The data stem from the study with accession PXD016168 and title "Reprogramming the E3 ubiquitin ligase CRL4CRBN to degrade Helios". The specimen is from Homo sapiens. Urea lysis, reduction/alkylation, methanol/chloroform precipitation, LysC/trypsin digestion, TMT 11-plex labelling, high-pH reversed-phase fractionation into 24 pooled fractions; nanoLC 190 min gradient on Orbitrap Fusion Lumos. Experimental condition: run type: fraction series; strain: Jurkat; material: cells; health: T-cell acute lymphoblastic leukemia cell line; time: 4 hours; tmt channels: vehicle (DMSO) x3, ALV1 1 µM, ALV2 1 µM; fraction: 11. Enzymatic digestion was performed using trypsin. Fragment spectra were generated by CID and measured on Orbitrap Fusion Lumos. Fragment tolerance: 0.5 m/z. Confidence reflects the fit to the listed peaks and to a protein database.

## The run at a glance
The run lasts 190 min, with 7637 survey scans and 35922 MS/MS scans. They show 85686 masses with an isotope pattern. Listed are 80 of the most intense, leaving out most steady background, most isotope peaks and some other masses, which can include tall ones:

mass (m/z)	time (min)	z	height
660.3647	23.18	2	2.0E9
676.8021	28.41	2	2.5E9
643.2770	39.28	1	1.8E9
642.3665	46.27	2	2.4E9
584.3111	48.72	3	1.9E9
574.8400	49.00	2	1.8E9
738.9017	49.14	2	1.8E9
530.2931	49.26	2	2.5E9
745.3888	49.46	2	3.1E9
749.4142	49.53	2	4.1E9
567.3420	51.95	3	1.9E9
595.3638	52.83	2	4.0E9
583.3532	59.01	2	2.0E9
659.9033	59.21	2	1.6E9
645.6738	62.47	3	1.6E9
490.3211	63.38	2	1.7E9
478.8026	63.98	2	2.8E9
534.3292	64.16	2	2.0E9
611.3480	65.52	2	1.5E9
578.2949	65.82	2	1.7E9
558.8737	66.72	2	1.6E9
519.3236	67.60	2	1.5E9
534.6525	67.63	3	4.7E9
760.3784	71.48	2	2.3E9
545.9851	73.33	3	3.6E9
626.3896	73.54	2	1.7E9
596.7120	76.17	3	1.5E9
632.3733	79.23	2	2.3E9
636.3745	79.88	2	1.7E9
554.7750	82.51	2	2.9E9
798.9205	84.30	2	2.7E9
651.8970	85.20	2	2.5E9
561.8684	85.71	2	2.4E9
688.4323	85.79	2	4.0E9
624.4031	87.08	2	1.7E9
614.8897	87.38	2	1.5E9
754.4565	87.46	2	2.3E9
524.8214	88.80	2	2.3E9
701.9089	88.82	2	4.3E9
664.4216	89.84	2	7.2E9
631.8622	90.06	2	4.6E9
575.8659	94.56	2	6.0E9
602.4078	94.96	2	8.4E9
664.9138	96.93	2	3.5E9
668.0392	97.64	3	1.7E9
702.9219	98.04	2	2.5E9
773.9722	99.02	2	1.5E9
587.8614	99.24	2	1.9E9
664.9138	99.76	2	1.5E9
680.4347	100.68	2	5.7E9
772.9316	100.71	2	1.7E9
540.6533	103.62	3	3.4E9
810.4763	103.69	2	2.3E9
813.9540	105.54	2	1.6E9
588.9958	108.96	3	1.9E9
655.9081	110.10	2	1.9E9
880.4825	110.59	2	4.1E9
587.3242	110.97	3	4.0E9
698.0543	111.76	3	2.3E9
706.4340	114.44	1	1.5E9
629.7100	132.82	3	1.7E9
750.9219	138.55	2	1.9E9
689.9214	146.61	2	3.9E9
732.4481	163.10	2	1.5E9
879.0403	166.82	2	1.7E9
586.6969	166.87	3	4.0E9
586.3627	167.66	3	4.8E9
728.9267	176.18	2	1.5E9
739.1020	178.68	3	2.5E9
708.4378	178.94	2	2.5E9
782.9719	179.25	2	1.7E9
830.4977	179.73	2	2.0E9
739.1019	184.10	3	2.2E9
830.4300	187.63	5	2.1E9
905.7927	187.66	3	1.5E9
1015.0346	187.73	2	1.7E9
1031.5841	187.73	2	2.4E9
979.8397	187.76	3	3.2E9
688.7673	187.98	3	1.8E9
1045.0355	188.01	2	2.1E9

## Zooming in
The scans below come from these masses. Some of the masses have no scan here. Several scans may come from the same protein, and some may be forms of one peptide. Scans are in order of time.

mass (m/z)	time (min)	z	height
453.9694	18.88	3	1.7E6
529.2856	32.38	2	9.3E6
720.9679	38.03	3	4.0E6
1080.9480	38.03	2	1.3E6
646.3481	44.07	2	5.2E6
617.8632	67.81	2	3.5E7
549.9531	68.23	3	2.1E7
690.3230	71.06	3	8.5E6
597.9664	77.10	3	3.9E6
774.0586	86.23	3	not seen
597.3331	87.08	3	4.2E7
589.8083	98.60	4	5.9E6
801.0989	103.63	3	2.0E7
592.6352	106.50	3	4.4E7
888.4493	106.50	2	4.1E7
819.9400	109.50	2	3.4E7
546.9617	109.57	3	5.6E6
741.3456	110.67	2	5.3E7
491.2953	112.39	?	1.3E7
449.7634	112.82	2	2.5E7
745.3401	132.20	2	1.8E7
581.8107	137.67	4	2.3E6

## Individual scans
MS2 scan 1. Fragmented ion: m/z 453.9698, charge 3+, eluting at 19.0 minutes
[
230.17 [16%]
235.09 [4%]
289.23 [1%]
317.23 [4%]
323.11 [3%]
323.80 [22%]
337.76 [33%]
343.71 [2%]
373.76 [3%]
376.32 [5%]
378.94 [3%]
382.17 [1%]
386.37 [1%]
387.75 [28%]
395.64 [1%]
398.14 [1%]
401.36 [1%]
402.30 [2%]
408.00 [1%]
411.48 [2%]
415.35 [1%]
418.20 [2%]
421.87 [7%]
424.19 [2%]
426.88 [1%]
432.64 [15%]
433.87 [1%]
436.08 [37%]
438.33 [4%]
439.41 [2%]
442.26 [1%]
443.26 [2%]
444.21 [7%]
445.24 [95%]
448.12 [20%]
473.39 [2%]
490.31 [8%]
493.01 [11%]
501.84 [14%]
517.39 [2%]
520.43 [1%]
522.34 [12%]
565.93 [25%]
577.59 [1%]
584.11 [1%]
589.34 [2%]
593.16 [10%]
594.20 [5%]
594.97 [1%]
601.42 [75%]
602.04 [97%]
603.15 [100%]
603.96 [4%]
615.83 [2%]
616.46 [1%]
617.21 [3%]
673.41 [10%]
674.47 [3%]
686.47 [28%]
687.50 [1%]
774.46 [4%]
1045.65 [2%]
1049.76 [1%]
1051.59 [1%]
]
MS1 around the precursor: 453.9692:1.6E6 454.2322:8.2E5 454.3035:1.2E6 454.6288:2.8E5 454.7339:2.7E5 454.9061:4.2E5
Putative peptide: (+229.16)-K(+229.16)SVPGGK(+229.16) (0.80)
Source protein: Ras/Rap GTPase-activating protein SynGAP (SYNGAP1, Q96PV0), if the peptide is right
Peak identities: b2^2+ = 337.76; y5^2+ = 343.71; y1 = 376.32; b4^2+ = 436.08; p-H2O^3+ = 448.12; y3 = 490.31; b6^2+ = 493.01; y5 = 686.47; y5 13C = 687.50

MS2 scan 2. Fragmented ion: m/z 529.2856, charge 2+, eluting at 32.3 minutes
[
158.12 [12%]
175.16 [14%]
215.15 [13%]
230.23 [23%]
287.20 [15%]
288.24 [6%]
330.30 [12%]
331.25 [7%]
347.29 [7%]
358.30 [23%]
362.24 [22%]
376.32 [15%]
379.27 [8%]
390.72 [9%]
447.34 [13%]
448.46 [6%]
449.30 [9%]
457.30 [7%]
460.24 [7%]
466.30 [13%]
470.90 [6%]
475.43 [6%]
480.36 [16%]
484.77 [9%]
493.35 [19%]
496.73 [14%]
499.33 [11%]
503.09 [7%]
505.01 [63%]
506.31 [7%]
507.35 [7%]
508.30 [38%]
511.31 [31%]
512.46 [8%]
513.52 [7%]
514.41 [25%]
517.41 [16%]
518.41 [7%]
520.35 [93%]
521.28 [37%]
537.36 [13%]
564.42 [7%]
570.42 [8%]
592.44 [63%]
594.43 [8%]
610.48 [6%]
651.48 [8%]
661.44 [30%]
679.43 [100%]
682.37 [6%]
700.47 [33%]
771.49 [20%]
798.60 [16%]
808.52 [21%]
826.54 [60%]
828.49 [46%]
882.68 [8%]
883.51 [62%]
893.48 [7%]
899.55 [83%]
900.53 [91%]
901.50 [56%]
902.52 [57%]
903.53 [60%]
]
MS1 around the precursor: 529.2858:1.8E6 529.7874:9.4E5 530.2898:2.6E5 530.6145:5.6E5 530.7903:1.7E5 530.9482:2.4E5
Putative peptide: (+229.16)-GAYASFGR (0.99)
Source protein: Isoform E47 of Transcription factor E2-alpha (TCF3, P15923-2) (or a close relative)
Peak identities: y1-NH3 = 158.12; y1 = 175.16; y2-NH3 = 215.15; b1 = 287.20; a2 = 330.30; b2 = 358.30; y3-NH3 = 362.24; y3 = 379.27; y4-NH3 = 449.30; y4 = 466.30; a3 = 493.35; p-H2O^2+ = 520.35; y5 = 537.36; a4 = 564.42; b4 = 592.44; a5 = 651.48; b5-H2O = 661.44; b5 = 679.43; y6-H2O = 682.37; y6 = 700.47; y7 = 771.49; b6-H2O = 808.52; b6 = 826.54; b7 = 883.51

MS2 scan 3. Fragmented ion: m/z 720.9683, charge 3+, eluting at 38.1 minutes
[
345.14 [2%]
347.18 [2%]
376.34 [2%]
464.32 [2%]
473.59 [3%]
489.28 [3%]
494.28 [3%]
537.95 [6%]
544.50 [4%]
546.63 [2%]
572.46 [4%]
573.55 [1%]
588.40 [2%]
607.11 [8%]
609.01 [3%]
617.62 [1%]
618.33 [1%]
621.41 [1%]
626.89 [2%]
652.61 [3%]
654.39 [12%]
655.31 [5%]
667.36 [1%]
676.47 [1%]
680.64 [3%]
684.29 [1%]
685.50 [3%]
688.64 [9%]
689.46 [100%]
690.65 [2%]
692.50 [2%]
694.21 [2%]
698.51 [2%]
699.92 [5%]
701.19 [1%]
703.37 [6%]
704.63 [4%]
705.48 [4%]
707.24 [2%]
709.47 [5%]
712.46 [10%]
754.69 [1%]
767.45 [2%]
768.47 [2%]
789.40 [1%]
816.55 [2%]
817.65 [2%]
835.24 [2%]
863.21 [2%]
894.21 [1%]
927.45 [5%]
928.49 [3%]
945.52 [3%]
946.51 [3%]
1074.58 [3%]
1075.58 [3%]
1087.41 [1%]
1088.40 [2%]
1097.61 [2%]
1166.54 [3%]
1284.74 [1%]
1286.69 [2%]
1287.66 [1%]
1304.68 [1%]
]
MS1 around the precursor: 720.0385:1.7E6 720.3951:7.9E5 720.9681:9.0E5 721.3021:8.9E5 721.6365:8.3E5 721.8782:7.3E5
Putative peptide: (+229.16)-QLTDEEEC(+57.02)C(+57.02)IC(+57.02)M(+15.99)DGR (0.90)
Source protein: RING finger protein 141 (RNF141, Q8WVD5)
Peak identities: y3 = 347.18; y7^2+ = 464.32; y4 = 494.28; b7^2+ = 537.95; b3 = 572.46; b3 13C = 573.55; y5 = 654.39; y5 13C = 655.31; b9-H2O^2+ = 688.64; y6 = 767.45; b5 = 816.55; y7 = 927.45; b6 = 945.52; b7 = 1074.58

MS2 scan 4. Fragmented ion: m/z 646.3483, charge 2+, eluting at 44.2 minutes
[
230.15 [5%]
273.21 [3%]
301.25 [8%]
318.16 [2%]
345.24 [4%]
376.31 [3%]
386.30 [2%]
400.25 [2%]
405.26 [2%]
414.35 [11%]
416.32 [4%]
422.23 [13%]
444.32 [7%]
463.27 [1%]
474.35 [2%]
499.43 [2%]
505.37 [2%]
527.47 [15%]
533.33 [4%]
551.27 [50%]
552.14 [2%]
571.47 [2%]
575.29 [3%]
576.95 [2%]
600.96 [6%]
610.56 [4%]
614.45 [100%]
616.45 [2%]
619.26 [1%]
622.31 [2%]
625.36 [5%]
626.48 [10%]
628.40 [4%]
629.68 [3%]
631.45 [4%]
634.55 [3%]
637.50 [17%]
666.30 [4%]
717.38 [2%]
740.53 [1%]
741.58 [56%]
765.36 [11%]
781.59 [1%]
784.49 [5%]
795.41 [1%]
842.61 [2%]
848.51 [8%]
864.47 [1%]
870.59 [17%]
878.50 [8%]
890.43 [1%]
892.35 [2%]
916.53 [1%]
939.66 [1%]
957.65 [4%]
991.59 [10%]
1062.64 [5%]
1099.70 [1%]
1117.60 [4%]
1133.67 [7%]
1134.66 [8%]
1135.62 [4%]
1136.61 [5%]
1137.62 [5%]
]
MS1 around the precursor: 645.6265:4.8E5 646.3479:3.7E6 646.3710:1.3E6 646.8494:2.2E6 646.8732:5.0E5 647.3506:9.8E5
Putative peptide: (+229.16)-ALIVDESC(+57.02)R (0.99)
Source protein: Phostensin (PPP1R18, Q6NYC8)
Peak identities: a1 = 273.21; b1 = 301.25; b2 = 414.35; y3 = 422.23; b3 = 527.47; y4-H2O = 533.33; y4 = 551.27; y4 13C = 552.14; b4 = 626.48; p-H2O^2+ = 637.50; y5 = 666.30; b5 = 741.58; y6 = 765.36; b6 = 870.59; y7 = 878.50; b7 = 957.65; y8 = 991.59; b8 = 1117.60

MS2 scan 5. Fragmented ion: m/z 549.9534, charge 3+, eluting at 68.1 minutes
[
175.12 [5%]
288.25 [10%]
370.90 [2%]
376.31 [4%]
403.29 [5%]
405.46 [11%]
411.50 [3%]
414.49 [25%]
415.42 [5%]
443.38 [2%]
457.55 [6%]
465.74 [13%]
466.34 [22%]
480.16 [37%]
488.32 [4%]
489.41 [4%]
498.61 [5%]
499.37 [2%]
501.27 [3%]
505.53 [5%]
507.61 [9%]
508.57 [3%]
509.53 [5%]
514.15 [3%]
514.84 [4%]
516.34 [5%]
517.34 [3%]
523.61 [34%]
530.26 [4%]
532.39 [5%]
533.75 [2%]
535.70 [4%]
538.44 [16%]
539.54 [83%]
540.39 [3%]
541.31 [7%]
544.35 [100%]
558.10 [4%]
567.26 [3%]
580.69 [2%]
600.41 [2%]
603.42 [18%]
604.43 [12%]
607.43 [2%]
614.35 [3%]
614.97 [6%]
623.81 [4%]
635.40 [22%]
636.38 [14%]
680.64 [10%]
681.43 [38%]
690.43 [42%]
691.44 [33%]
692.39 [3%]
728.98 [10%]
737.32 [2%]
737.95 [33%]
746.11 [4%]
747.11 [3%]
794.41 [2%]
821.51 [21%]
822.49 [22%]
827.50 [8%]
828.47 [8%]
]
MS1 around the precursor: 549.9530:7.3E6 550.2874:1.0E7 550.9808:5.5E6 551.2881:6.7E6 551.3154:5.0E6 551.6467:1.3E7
Putative peptide: (+229.16)-NSGFWHSSLIDR (0.99)
Source protein: Torsin-1A (TOR1A, O14656)
Peak identities: y1 = 175.12; y7-H2O^2+ = 405.46; y7^2+ = 414.49; b6^2+ = 480.16; b3 = 488.32; y8^2+ = 507.61; y4 = 516.34; b7^2+ = 523.61; p-H2O^3+ = 544.35; y5 = 603.42; b4 = 635.40; y6 = 690.43; b5 = 821.51; y7 = 827.50

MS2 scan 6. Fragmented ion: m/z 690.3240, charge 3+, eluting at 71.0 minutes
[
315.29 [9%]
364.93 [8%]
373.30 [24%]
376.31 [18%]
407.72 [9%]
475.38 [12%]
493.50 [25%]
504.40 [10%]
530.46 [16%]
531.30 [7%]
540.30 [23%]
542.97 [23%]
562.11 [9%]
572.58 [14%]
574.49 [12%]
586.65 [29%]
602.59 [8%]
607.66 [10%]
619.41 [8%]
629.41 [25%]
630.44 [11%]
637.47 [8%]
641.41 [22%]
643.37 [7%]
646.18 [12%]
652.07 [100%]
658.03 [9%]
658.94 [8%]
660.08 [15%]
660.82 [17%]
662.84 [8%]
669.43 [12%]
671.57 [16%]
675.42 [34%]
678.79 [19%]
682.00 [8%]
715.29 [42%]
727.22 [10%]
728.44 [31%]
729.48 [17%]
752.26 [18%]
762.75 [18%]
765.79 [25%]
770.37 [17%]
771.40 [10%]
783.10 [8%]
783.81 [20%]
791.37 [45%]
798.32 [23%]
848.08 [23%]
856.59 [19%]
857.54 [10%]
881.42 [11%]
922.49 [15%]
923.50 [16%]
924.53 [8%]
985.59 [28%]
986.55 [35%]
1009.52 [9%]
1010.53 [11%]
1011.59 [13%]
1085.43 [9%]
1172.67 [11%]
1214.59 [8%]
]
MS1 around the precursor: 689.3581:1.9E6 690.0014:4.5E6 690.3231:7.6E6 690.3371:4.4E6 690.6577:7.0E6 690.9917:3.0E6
Putative peptide: unidentified

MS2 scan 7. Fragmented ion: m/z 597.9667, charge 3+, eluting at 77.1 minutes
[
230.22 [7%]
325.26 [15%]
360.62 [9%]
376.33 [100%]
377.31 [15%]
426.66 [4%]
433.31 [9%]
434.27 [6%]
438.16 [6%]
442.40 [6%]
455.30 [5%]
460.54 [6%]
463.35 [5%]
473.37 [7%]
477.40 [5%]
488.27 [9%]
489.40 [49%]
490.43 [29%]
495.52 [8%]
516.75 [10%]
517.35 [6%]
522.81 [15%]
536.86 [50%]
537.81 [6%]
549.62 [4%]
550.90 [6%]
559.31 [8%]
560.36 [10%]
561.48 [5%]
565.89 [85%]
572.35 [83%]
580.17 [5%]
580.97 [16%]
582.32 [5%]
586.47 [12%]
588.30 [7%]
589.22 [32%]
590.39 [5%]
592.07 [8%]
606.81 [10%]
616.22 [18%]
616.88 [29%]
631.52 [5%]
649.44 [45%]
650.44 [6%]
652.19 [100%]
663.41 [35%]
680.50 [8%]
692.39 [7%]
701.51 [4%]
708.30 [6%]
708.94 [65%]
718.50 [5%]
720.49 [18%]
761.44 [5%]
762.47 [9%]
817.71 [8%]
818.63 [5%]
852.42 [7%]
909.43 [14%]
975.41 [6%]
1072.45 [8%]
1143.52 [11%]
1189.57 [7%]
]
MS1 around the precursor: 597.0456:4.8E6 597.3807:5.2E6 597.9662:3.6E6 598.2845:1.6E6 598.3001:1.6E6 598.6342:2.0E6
Putative peptide: (+229.16)-SDM(+15.99)IC(+57.02)GYAC(+57.02)LK(+229.16) (0.99)
Source protein: Caspase-2 (CASP2, P42575)
Peak identities: y3^2+ = 325.26; y1 = 376.33; y1 13C = 377.31; b5^2+ = 426.66; y5^2+ = 442.40; b6^2+ = 455.30; y2 = 489.40; b7^2+ = 536.86; y7^2+ = 550.90; b8^2+ = 572.35; y3 = 649.44; y3 13C = 650.44; b9^2+ = 652.19; b4 = 692.39; b10^2+ = 708.94; y4 = 720.49; b5 = 852.42; b6 = 909.43; b7 = 1072.45; b8 = 1143.52

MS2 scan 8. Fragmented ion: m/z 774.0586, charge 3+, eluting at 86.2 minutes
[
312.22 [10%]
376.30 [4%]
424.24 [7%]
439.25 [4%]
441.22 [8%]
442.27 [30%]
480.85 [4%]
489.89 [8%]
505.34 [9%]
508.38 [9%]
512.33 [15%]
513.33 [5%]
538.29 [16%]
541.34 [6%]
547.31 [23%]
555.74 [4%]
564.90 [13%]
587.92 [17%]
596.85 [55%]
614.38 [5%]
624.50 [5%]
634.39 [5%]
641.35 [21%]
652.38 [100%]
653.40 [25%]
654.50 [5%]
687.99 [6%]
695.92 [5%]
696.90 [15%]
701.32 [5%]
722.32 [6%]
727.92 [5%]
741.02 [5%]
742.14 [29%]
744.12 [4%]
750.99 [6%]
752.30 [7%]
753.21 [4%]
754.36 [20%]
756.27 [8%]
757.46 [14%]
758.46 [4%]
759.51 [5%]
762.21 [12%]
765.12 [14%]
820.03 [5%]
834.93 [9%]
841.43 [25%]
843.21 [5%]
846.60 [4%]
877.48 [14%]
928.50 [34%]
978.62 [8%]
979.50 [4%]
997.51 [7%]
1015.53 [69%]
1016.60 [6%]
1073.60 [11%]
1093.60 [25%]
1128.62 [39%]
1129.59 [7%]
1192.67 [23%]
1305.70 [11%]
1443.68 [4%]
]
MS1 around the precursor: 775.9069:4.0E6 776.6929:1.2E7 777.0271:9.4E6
Putative peptide: (+229.16)-SSTFPQTDVLSSSLEAEHR (0.99)
Source protein: Vasculin (GPBP1, Q86WP2)
Peak identities: y2 = 312.22; a2 = 376.30; y3-NH3 = 424.24; y3 = 441.22; b7^2+ = 489.89; b3 = 505.34; y9^2+ = 508.38; y4 = 512.33; y4 13C = 513.33; b8^2+ = 547.31; y10^2+ = 564.90; b9-H2O^2+ = 587.92; b9^2+ = 596.85; y11^2+ = 614.38; b4-H2O = 634.39; y5 = 641.35; b4 = 652.38; b11-H2O^2+ = 687.99; b11^2+ = 696.90; y13^2+ = 722.32; y6 = 754.36; y15^2+ = 834.93; y7 = 841.43; b6 = 877.48; y8 = 928.50; b7 = 978.62; b7 13C = 979.50; y9-H2O = 997.51; y9 = 1015.53; y9 13C = 1016.60; b18^2+ = 1073.60; b8 = 1093.60; y10 = 1128.62; y10 13C = 1129.59; b9 = 1192.67; b10 = 1305.70; y13 = 1443.68

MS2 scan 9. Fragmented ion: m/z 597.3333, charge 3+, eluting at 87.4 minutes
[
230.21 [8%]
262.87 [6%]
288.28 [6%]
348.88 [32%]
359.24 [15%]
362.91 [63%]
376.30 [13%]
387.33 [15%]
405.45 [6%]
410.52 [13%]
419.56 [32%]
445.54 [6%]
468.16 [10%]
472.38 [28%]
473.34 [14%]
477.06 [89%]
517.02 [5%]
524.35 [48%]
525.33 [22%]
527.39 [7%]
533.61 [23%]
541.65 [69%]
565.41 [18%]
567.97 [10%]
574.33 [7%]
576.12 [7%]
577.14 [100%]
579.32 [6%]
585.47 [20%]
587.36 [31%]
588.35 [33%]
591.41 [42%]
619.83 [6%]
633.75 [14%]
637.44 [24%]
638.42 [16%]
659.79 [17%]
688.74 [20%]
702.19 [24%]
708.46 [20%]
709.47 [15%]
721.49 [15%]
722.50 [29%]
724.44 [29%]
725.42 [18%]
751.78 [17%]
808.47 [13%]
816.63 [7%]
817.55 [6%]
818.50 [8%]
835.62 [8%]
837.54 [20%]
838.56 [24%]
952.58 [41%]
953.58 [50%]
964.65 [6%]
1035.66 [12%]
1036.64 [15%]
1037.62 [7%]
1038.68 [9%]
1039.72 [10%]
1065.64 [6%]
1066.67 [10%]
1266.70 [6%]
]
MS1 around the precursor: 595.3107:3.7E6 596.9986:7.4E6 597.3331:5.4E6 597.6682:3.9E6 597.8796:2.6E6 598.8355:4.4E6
Putative peptide: (+229.16)-IEDHLDEAIHVLR via the M+1 peak (0.99)
Source protein: Isoform E47 of Transcription factor E2-alpha (TCF3, P15923-2) (or a close relative)
Peak identities: y4^2+ = 262.87; y2 = 288.28; b4^2+ = 362.91; y3 = 387.33; y7-H2O^2+ or b5-H2O^2+ = 410.52; y7^2+ or b5^2+ = 419.56; b2 = 472.38; y8^2+ or b6^2+ = 477.06; y4 = 524.35; y4 13C = 525.33; y9^2+ = 533.61; b7^2+ = 541.65; b8-H2O^2+ = 567.97; b8^2+ = 577.14; b3 = 587.36; p-H2O^3+ = 591.41; b9^2+ = 633.75; y5 = 637.44; y11^2+ = 659.79; b10^2+ = 702.19; y6 = 708.46; b4 = 724.44; b11^2+ = 751.78; y7 or b5 = 837.54; y8 or b6 = 952.58; y9 = 1065.64

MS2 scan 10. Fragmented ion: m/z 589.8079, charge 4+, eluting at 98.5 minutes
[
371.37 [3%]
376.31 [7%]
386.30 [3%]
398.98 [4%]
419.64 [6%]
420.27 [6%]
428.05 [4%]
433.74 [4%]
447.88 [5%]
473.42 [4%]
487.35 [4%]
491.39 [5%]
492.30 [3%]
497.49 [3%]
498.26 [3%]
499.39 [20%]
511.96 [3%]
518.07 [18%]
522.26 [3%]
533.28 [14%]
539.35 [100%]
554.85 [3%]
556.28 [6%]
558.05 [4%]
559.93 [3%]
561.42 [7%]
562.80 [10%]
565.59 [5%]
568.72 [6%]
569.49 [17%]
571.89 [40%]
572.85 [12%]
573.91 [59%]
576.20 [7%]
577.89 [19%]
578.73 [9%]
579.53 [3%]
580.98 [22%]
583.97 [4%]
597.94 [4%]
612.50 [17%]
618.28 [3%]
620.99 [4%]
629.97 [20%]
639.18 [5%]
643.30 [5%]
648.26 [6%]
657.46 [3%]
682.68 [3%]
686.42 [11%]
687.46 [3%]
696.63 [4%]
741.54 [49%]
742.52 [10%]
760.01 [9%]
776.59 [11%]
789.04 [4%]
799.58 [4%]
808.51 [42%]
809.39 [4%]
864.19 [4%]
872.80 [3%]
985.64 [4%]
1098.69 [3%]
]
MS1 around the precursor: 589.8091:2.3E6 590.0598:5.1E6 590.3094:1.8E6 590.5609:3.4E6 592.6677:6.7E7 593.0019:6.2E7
Putative peptide: (+229.16)-GVLLEPFIHQVGGHSSM(+15.99)M(+15.99)R (0.99)
Source protein: Inositol hexakisphosphate kinase 1 (IP6K1, Q92551)
Peak identities: b2 = 386.30; y9^2+ = 497.49; b3 = 499.39; y14^3+ or y4-NH3 = 539.35; y4 = 556.28; y10^2+ = 561.42; b4 = 612.50; y11^2+ = 629.97; y5 = 643.30; y12^2+ = 686.42; b5 = 741.54; b5 13C = 742.52; y13^2+ = 760.01; b13^2+ = 789.04; y14^2+ = 808.51; b7 = 985.64; b8 = 1098.69

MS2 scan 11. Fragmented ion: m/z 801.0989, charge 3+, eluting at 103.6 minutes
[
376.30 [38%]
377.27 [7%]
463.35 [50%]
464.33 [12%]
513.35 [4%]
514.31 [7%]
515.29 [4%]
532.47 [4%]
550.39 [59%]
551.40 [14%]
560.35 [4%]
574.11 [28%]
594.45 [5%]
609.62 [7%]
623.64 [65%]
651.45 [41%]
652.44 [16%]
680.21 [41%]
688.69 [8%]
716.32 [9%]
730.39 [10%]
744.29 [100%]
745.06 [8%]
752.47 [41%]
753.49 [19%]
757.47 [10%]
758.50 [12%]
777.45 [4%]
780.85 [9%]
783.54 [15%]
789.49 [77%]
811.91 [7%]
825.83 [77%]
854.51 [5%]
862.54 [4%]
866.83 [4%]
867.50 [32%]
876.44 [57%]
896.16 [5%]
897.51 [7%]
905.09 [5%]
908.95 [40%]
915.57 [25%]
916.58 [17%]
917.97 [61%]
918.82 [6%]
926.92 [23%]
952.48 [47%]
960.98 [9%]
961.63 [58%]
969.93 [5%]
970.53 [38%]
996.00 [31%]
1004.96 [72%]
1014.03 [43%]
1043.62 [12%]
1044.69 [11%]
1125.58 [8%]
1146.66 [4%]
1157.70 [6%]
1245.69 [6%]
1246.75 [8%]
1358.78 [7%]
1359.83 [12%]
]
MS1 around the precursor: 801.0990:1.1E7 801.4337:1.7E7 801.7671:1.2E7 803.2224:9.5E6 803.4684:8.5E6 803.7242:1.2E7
Putative peptide: (+229.16)-HQVYPEYVIQYTTSSK(+229.16) (0.99)
Source protein: Protein mono-ADP-ribosyltransferase PARP12 (PARP12, Q9H0J9)
Peak identities: y1 = 376.30; y1 13C = 377.27; y2 = 463.35; y2 13C = 464.33; y3-H2O = 532.47; y3 = 550.39; y3 13C = 551.40; b7^2+ = 574.11; b3 = 594.45; b8^2+ = 623.64; y4 = 651.45; y4 13C = 652.44; b9^2+ = 680.21; b10^2+ = 744.29; y5 = 752.47; y5 13C = 753.49; b4 = 757.47; b11^2+ = 825.83; b5 = 854.51; b12^2+ = 876.44; y6-H2O = 897.51; y6 = 915.57; y6 13C = 916.58; b13^2+ = 926.92; b14-H2O^2+ = 960.98; b14^2+ = 969.93; y7 = 1043.62; b7 = 1146.66; b8 = 1245.69; b9 = 1358.78

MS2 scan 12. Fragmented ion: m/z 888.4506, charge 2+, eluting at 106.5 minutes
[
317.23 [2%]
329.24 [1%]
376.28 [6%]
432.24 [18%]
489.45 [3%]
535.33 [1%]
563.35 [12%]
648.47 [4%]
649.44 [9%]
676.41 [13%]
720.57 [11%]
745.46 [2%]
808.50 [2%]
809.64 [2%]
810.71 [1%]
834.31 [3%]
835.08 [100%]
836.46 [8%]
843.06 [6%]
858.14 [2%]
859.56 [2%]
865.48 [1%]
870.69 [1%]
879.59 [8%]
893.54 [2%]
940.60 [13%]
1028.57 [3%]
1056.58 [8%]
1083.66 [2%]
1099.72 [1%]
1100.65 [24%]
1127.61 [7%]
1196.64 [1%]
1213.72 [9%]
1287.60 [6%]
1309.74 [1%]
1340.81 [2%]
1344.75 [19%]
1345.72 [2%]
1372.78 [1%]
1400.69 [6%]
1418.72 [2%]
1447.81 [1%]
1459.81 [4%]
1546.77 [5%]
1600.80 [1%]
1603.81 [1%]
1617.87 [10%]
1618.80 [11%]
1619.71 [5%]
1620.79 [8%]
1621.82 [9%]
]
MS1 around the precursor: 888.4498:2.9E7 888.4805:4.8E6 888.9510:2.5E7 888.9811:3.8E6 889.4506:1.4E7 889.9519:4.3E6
Compared with scan 7, the neutral mass is about 15.99 Da lighter. Recurring here: that scan's y1, y2, y3 and y4. Shifted by that mass: that scan's b4 to 676.41, b5 to 836.46, b6 to 893.54, b7 to 1056.58, b8 to 1127.61.
Putative peptide: (+229.16)-SDMIC(+57.02)GYAC(+57.02)LK(+229.16) (0.99)
Source protein: Caspase-2 (CASP2, P42575)
Peak identities: b1 = 317.23; y1 = 376.28; b2 = 432.24; y2 = 489.45; a3 = 535.33; b3 = 563.35; a4 = 648.47; y3 = 649.44; b4 = 676.41; y4 = 720.57; b5 = 836.46; p-H2O^2+ = 879.59; b6 = 893.54; y6 = 940.60; a7 = 1028.57; b7 = 1056.58; y7 = 1100.65; b8 = 1127.61; y8 = 1213.72; b9 = 1287.60; y9 = 1344.75; y9 13C = 1345.72; b10 = 1400.69; y10 = 1459.81

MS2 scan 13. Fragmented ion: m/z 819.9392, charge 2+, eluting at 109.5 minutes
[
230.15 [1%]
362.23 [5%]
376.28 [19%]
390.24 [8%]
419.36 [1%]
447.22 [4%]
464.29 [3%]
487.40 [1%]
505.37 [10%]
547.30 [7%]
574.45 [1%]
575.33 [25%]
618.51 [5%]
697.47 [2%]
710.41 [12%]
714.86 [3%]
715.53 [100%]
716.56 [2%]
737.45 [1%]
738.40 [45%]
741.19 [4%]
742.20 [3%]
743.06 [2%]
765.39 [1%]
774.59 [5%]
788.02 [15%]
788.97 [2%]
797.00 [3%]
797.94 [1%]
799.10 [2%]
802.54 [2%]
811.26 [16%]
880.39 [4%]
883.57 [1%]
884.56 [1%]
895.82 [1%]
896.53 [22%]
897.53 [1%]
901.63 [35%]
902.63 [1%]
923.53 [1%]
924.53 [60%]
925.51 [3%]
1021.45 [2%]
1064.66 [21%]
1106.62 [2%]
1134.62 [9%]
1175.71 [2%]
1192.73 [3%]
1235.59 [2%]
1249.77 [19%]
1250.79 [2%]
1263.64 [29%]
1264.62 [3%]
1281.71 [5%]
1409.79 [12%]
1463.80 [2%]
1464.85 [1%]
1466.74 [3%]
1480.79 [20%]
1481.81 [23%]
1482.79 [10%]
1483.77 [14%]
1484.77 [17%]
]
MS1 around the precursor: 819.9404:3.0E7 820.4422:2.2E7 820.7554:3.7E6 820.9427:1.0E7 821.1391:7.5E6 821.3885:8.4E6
Putative peptide: (+229.16)-C(+57.02)GQYWPLEK(+229.16) (0.99)
Source protein: Tyrosine-protein phosphatase non-receptor type 9 (PTPN9, P43378)
Peak identities: a1 = 362.23; y1 = 376.28; b1 = 390.24; b2 = 447.22; y2 = 505.37; a3 = 547.30; b3 = 575.33; y3 = 618.51; y4-H2O = 697.47; a4 = 710.41; y4 = 715.53; y4 13C = 716.56; b4 = 738.40; p-H2O^2+ = 811.26; y5-H2O = 883.57; a5 = 896.53; y5 = 901.63; y5 13C = 902.63; b5 = 924.53; b5 13C = 925.51; y6 = 1064.66; b7 = 1134.62; y7-NH3 = 1175.71; y7 = 1192.73; y8 = 1249.77; y8 13C = 1250.79; b8 = 1263.64; b8 13C = 1264.62

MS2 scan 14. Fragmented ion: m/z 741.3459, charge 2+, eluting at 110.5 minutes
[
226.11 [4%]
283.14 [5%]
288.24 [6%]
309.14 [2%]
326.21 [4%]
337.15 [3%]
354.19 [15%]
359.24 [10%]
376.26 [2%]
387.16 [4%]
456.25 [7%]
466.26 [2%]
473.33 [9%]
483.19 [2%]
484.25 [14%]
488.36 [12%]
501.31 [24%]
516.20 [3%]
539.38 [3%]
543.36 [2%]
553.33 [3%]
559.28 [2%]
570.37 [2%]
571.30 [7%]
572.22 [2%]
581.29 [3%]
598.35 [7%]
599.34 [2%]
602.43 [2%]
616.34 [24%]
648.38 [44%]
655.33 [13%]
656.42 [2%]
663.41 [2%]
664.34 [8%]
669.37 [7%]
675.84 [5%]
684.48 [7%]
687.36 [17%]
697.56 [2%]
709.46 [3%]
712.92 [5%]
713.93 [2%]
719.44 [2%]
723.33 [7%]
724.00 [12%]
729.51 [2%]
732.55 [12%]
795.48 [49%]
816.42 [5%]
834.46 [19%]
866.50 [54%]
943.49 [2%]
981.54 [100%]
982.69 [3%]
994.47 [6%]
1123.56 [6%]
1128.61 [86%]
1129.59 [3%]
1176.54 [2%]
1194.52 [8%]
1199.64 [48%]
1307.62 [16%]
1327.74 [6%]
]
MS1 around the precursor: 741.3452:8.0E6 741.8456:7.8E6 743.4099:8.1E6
Putative peptide: GPQAFDAFC(+57.02)EALR (0.99)
Source protein: Caspase-2 (CASP2, P42575)
Peak identities: b3 = 283.14; y2 = 288.24; a4 = 326.21; b4-NH3 = 337.15; b4 = 354.19; y3 = 359.24; a5 = 473.33; b5-NH3 = 484.25; y4 = 488.36; b5 = 501.31; b6-H2O = 598.35; b6 = 616.34; y5 = 648.38; y11-H2O^2+ = 655.33; y11^2+ = 664.34; b7-H2O = 669.37; b7 = 687.36; y12^2+ = 712.92; p-H2O^2+ = 732.55; y6 = 795.48; b8-H2O = 816.42; b8 = 834.46; y7 = 866.50; y8 = 981.54; y8 13C = 982.69; b9 = 994.47; b10 = 1123.56; y9 = 1128.61; y9 13C = 1129.59; b11-H2O = 1176.54; b11 = 1194.52; y10 = 1199.64; b12 = 1307.62; y11 = 1327.74

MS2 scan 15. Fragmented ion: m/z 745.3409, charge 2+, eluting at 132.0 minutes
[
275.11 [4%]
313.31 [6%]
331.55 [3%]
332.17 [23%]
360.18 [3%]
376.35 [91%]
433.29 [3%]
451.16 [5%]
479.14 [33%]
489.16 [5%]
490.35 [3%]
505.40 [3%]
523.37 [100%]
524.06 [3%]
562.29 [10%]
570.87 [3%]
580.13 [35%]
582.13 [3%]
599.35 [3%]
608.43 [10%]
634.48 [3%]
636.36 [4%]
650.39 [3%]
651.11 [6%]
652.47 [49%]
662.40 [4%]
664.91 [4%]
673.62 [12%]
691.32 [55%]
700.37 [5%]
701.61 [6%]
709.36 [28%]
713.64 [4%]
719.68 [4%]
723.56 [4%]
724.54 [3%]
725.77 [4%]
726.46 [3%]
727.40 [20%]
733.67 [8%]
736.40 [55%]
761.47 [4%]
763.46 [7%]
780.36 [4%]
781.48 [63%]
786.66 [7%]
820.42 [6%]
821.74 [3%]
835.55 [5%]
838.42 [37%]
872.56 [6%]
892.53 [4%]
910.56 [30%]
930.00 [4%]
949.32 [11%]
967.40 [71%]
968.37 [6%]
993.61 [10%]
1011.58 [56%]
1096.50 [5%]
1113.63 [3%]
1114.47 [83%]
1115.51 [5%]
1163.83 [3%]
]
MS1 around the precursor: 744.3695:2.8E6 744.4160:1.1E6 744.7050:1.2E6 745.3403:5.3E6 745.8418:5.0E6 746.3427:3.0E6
Putative peptide: (+42.01)-MRMTM(+15.99)EEM(+15.99)K(+229.16) (0.65); alternatively (+42.01)-MRM(+15.99)TMEEM(+15.99)K(+229.16) (0.25)
These differ only in where the modification sits.
Source protein: Programmed cell death protein 10 (PDCD10, Q9BUL8)
Peak identities, taking the likeliest candidate: b2-NH3 = 313.31; y1 = 376.35; a3 = 433.29; y2-H2O = 505.40; y2 = 523.37; b4 = 562.29; y3-H2O = 634.48; y3 = 652.47; b5-H2O = 691.32; b5 = 709.36; p-H2O^2+ = 736.40; y4-H2O = 763.46; y4 = 781.48; b6-H2O = 820.42; b6 = 838.42; b7-H2O = 949.32; b7 = 967.40; b7 13C = 968.37; b8-H2O = 1096.50; b8 = 1114.47; b8 13C = 1115.51

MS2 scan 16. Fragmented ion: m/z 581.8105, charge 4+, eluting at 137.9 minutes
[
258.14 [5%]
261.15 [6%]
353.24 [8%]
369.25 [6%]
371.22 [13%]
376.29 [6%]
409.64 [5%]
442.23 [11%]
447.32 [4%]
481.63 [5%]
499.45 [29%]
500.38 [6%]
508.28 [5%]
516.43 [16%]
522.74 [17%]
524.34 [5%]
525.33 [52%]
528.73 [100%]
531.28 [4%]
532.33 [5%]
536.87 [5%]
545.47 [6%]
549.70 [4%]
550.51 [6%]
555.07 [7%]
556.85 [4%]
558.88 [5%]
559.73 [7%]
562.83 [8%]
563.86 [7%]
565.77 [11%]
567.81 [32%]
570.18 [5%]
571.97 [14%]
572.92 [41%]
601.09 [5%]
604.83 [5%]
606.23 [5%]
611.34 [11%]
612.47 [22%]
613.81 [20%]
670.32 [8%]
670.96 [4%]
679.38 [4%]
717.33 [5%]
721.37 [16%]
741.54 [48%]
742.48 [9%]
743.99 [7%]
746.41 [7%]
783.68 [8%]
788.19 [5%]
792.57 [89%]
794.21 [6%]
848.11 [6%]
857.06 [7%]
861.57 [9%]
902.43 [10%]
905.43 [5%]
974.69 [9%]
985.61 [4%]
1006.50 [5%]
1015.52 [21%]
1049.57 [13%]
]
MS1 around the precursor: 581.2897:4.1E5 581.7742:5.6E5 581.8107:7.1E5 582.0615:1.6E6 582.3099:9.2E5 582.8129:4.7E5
Compared with scan 10, this peptide measures about 31.99 Da lighter. Shared peaks include scan 10's b3, b4, b5 and b7. Moved by the same mass, divided by the ion's charge: that scan's y4 to 524.34, y5 to 611.34, y10^2+ to 545.47, y11^2+ to 613.81, y13^2+ to 743.99.
Putative peptide: (+229.16)-GVLLEPFIHQVGGHSSMMR (0.99)
Source protein: Inositol hexakisphosphate kinase 1 (IP6K1, Q92551)
Peak identities: b3 = 499.45; b3 13C = 500.38; y4 = 524.34; y14^3+ = 528.73; y10^2+ = 545.47; y5 = 611.34; b4 = 612.47; y11^2+ = 613.81; b5 = 741.54; b5 13C = 742.48; y13^2+ = 743.99; y14^2+ = 792.57; y15^2+ = 857.06; b7 = 985.61

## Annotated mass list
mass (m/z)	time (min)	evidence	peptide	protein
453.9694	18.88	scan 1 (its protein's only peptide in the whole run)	(+229.16)-K(+229.16)SVPGGK(+229.16) (uncertain)	SYNGAP1, if the peptide is right (rests on one peptide)
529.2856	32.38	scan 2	(+229.16)-GAYASFGR	TCF3 (or a close relative)
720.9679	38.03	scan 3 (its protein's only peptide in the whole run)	(+229.16)-QLTDEEEC(+57.02)C(+57.02)IC(+57.02)M(+15.99)DGR	RNF141 (rests on one peptide)
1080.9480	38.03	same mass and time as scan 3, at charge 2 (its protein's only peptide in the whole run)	(+229.16)-QLTDEEEC(+57.02)C(+57.02)IC(+57.02)M(+15.99)DGR	RNF141 (rests on one peptide)
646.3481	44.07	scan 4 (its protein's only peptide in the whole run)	(+229.16)-ALIVDESC(+57.02)R	PPP1R18 (rests on one peptide)
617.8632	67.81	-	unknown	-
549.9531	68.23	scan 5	(+229.16)-NSGFWHSSLIDR	TOR1A
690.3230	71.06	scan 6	unknown	-
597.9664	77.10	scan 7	(+229.16)-SDM(+15.99)IC(+57.02)GYAC(+57.02)LK(+229.16)	CASP2
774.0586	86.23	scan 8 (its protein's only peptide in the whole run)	(+229.16)-SSTFPQTDVLSSSLEAEHR	GPBP1 (rests on one peptide)
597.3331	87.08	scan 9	(+229.16)-IEDHLDEAIHVLR via the M+1 peak	TCF3 (or a close relative)
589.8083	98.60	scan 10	(+229.16)-GVLLEPFIHQVGGHSSM(+15.99)M(+15.99)R	IP6K1
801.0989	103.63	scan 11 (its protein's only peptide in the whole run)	(+229.16)-HQVYPEYVIQYTTSSK(+229.16)	PARP12 (rests on one peptide)
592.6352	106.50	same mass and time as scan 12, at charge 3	(+229.16)-SDMIC(+57.02)GYAC(+57.02)LK(+229.16)	CASP2
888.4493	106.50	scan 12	(+229.16)-SDMIC(+57.02)GYAC(+57.02)LK(+229.16)	CASP2
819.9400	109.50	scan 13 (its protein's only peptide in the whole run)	(+229.16)-C(+57.02)GQYWPLEK(+229.16)	PTPN9 (rests on one peptide)
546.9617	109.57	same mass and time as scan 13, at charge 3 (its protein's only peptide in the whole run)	(+229.16)-C(+57.02)GQYWPLEK(+229.16)	PTPN9 (rests on one peptide)
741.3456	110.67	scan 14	GPQAFDAFC(+57.02)EALR	CASP2
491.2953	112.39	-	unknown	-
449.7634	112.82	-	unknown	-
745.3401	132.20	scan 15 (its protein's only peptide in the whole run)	(+42.01)-MRMTM(+15.99)EEM(+15.99)K(+229.16) (site uncertain)	PDCD10 (rests on one peptide)
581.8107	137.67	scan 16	(+229.16)-GVLLEPFIHQVGGHSSMMR	IP6K1

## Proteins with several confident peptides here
- Scans 2 and 9: 2 peptides of Isoform E47 of Transcription factor E2-alpha (TCF3, P15923-2). These scans cover residues 106-113 and 393-405 of its 651 residues. Each could also come from a close relative.
- Scans 7, 12 and 14: 2 peptides of Caspase-2 (CASP2, P42575). These scans cover residues 95-107 and 362-372 of its 452 residues.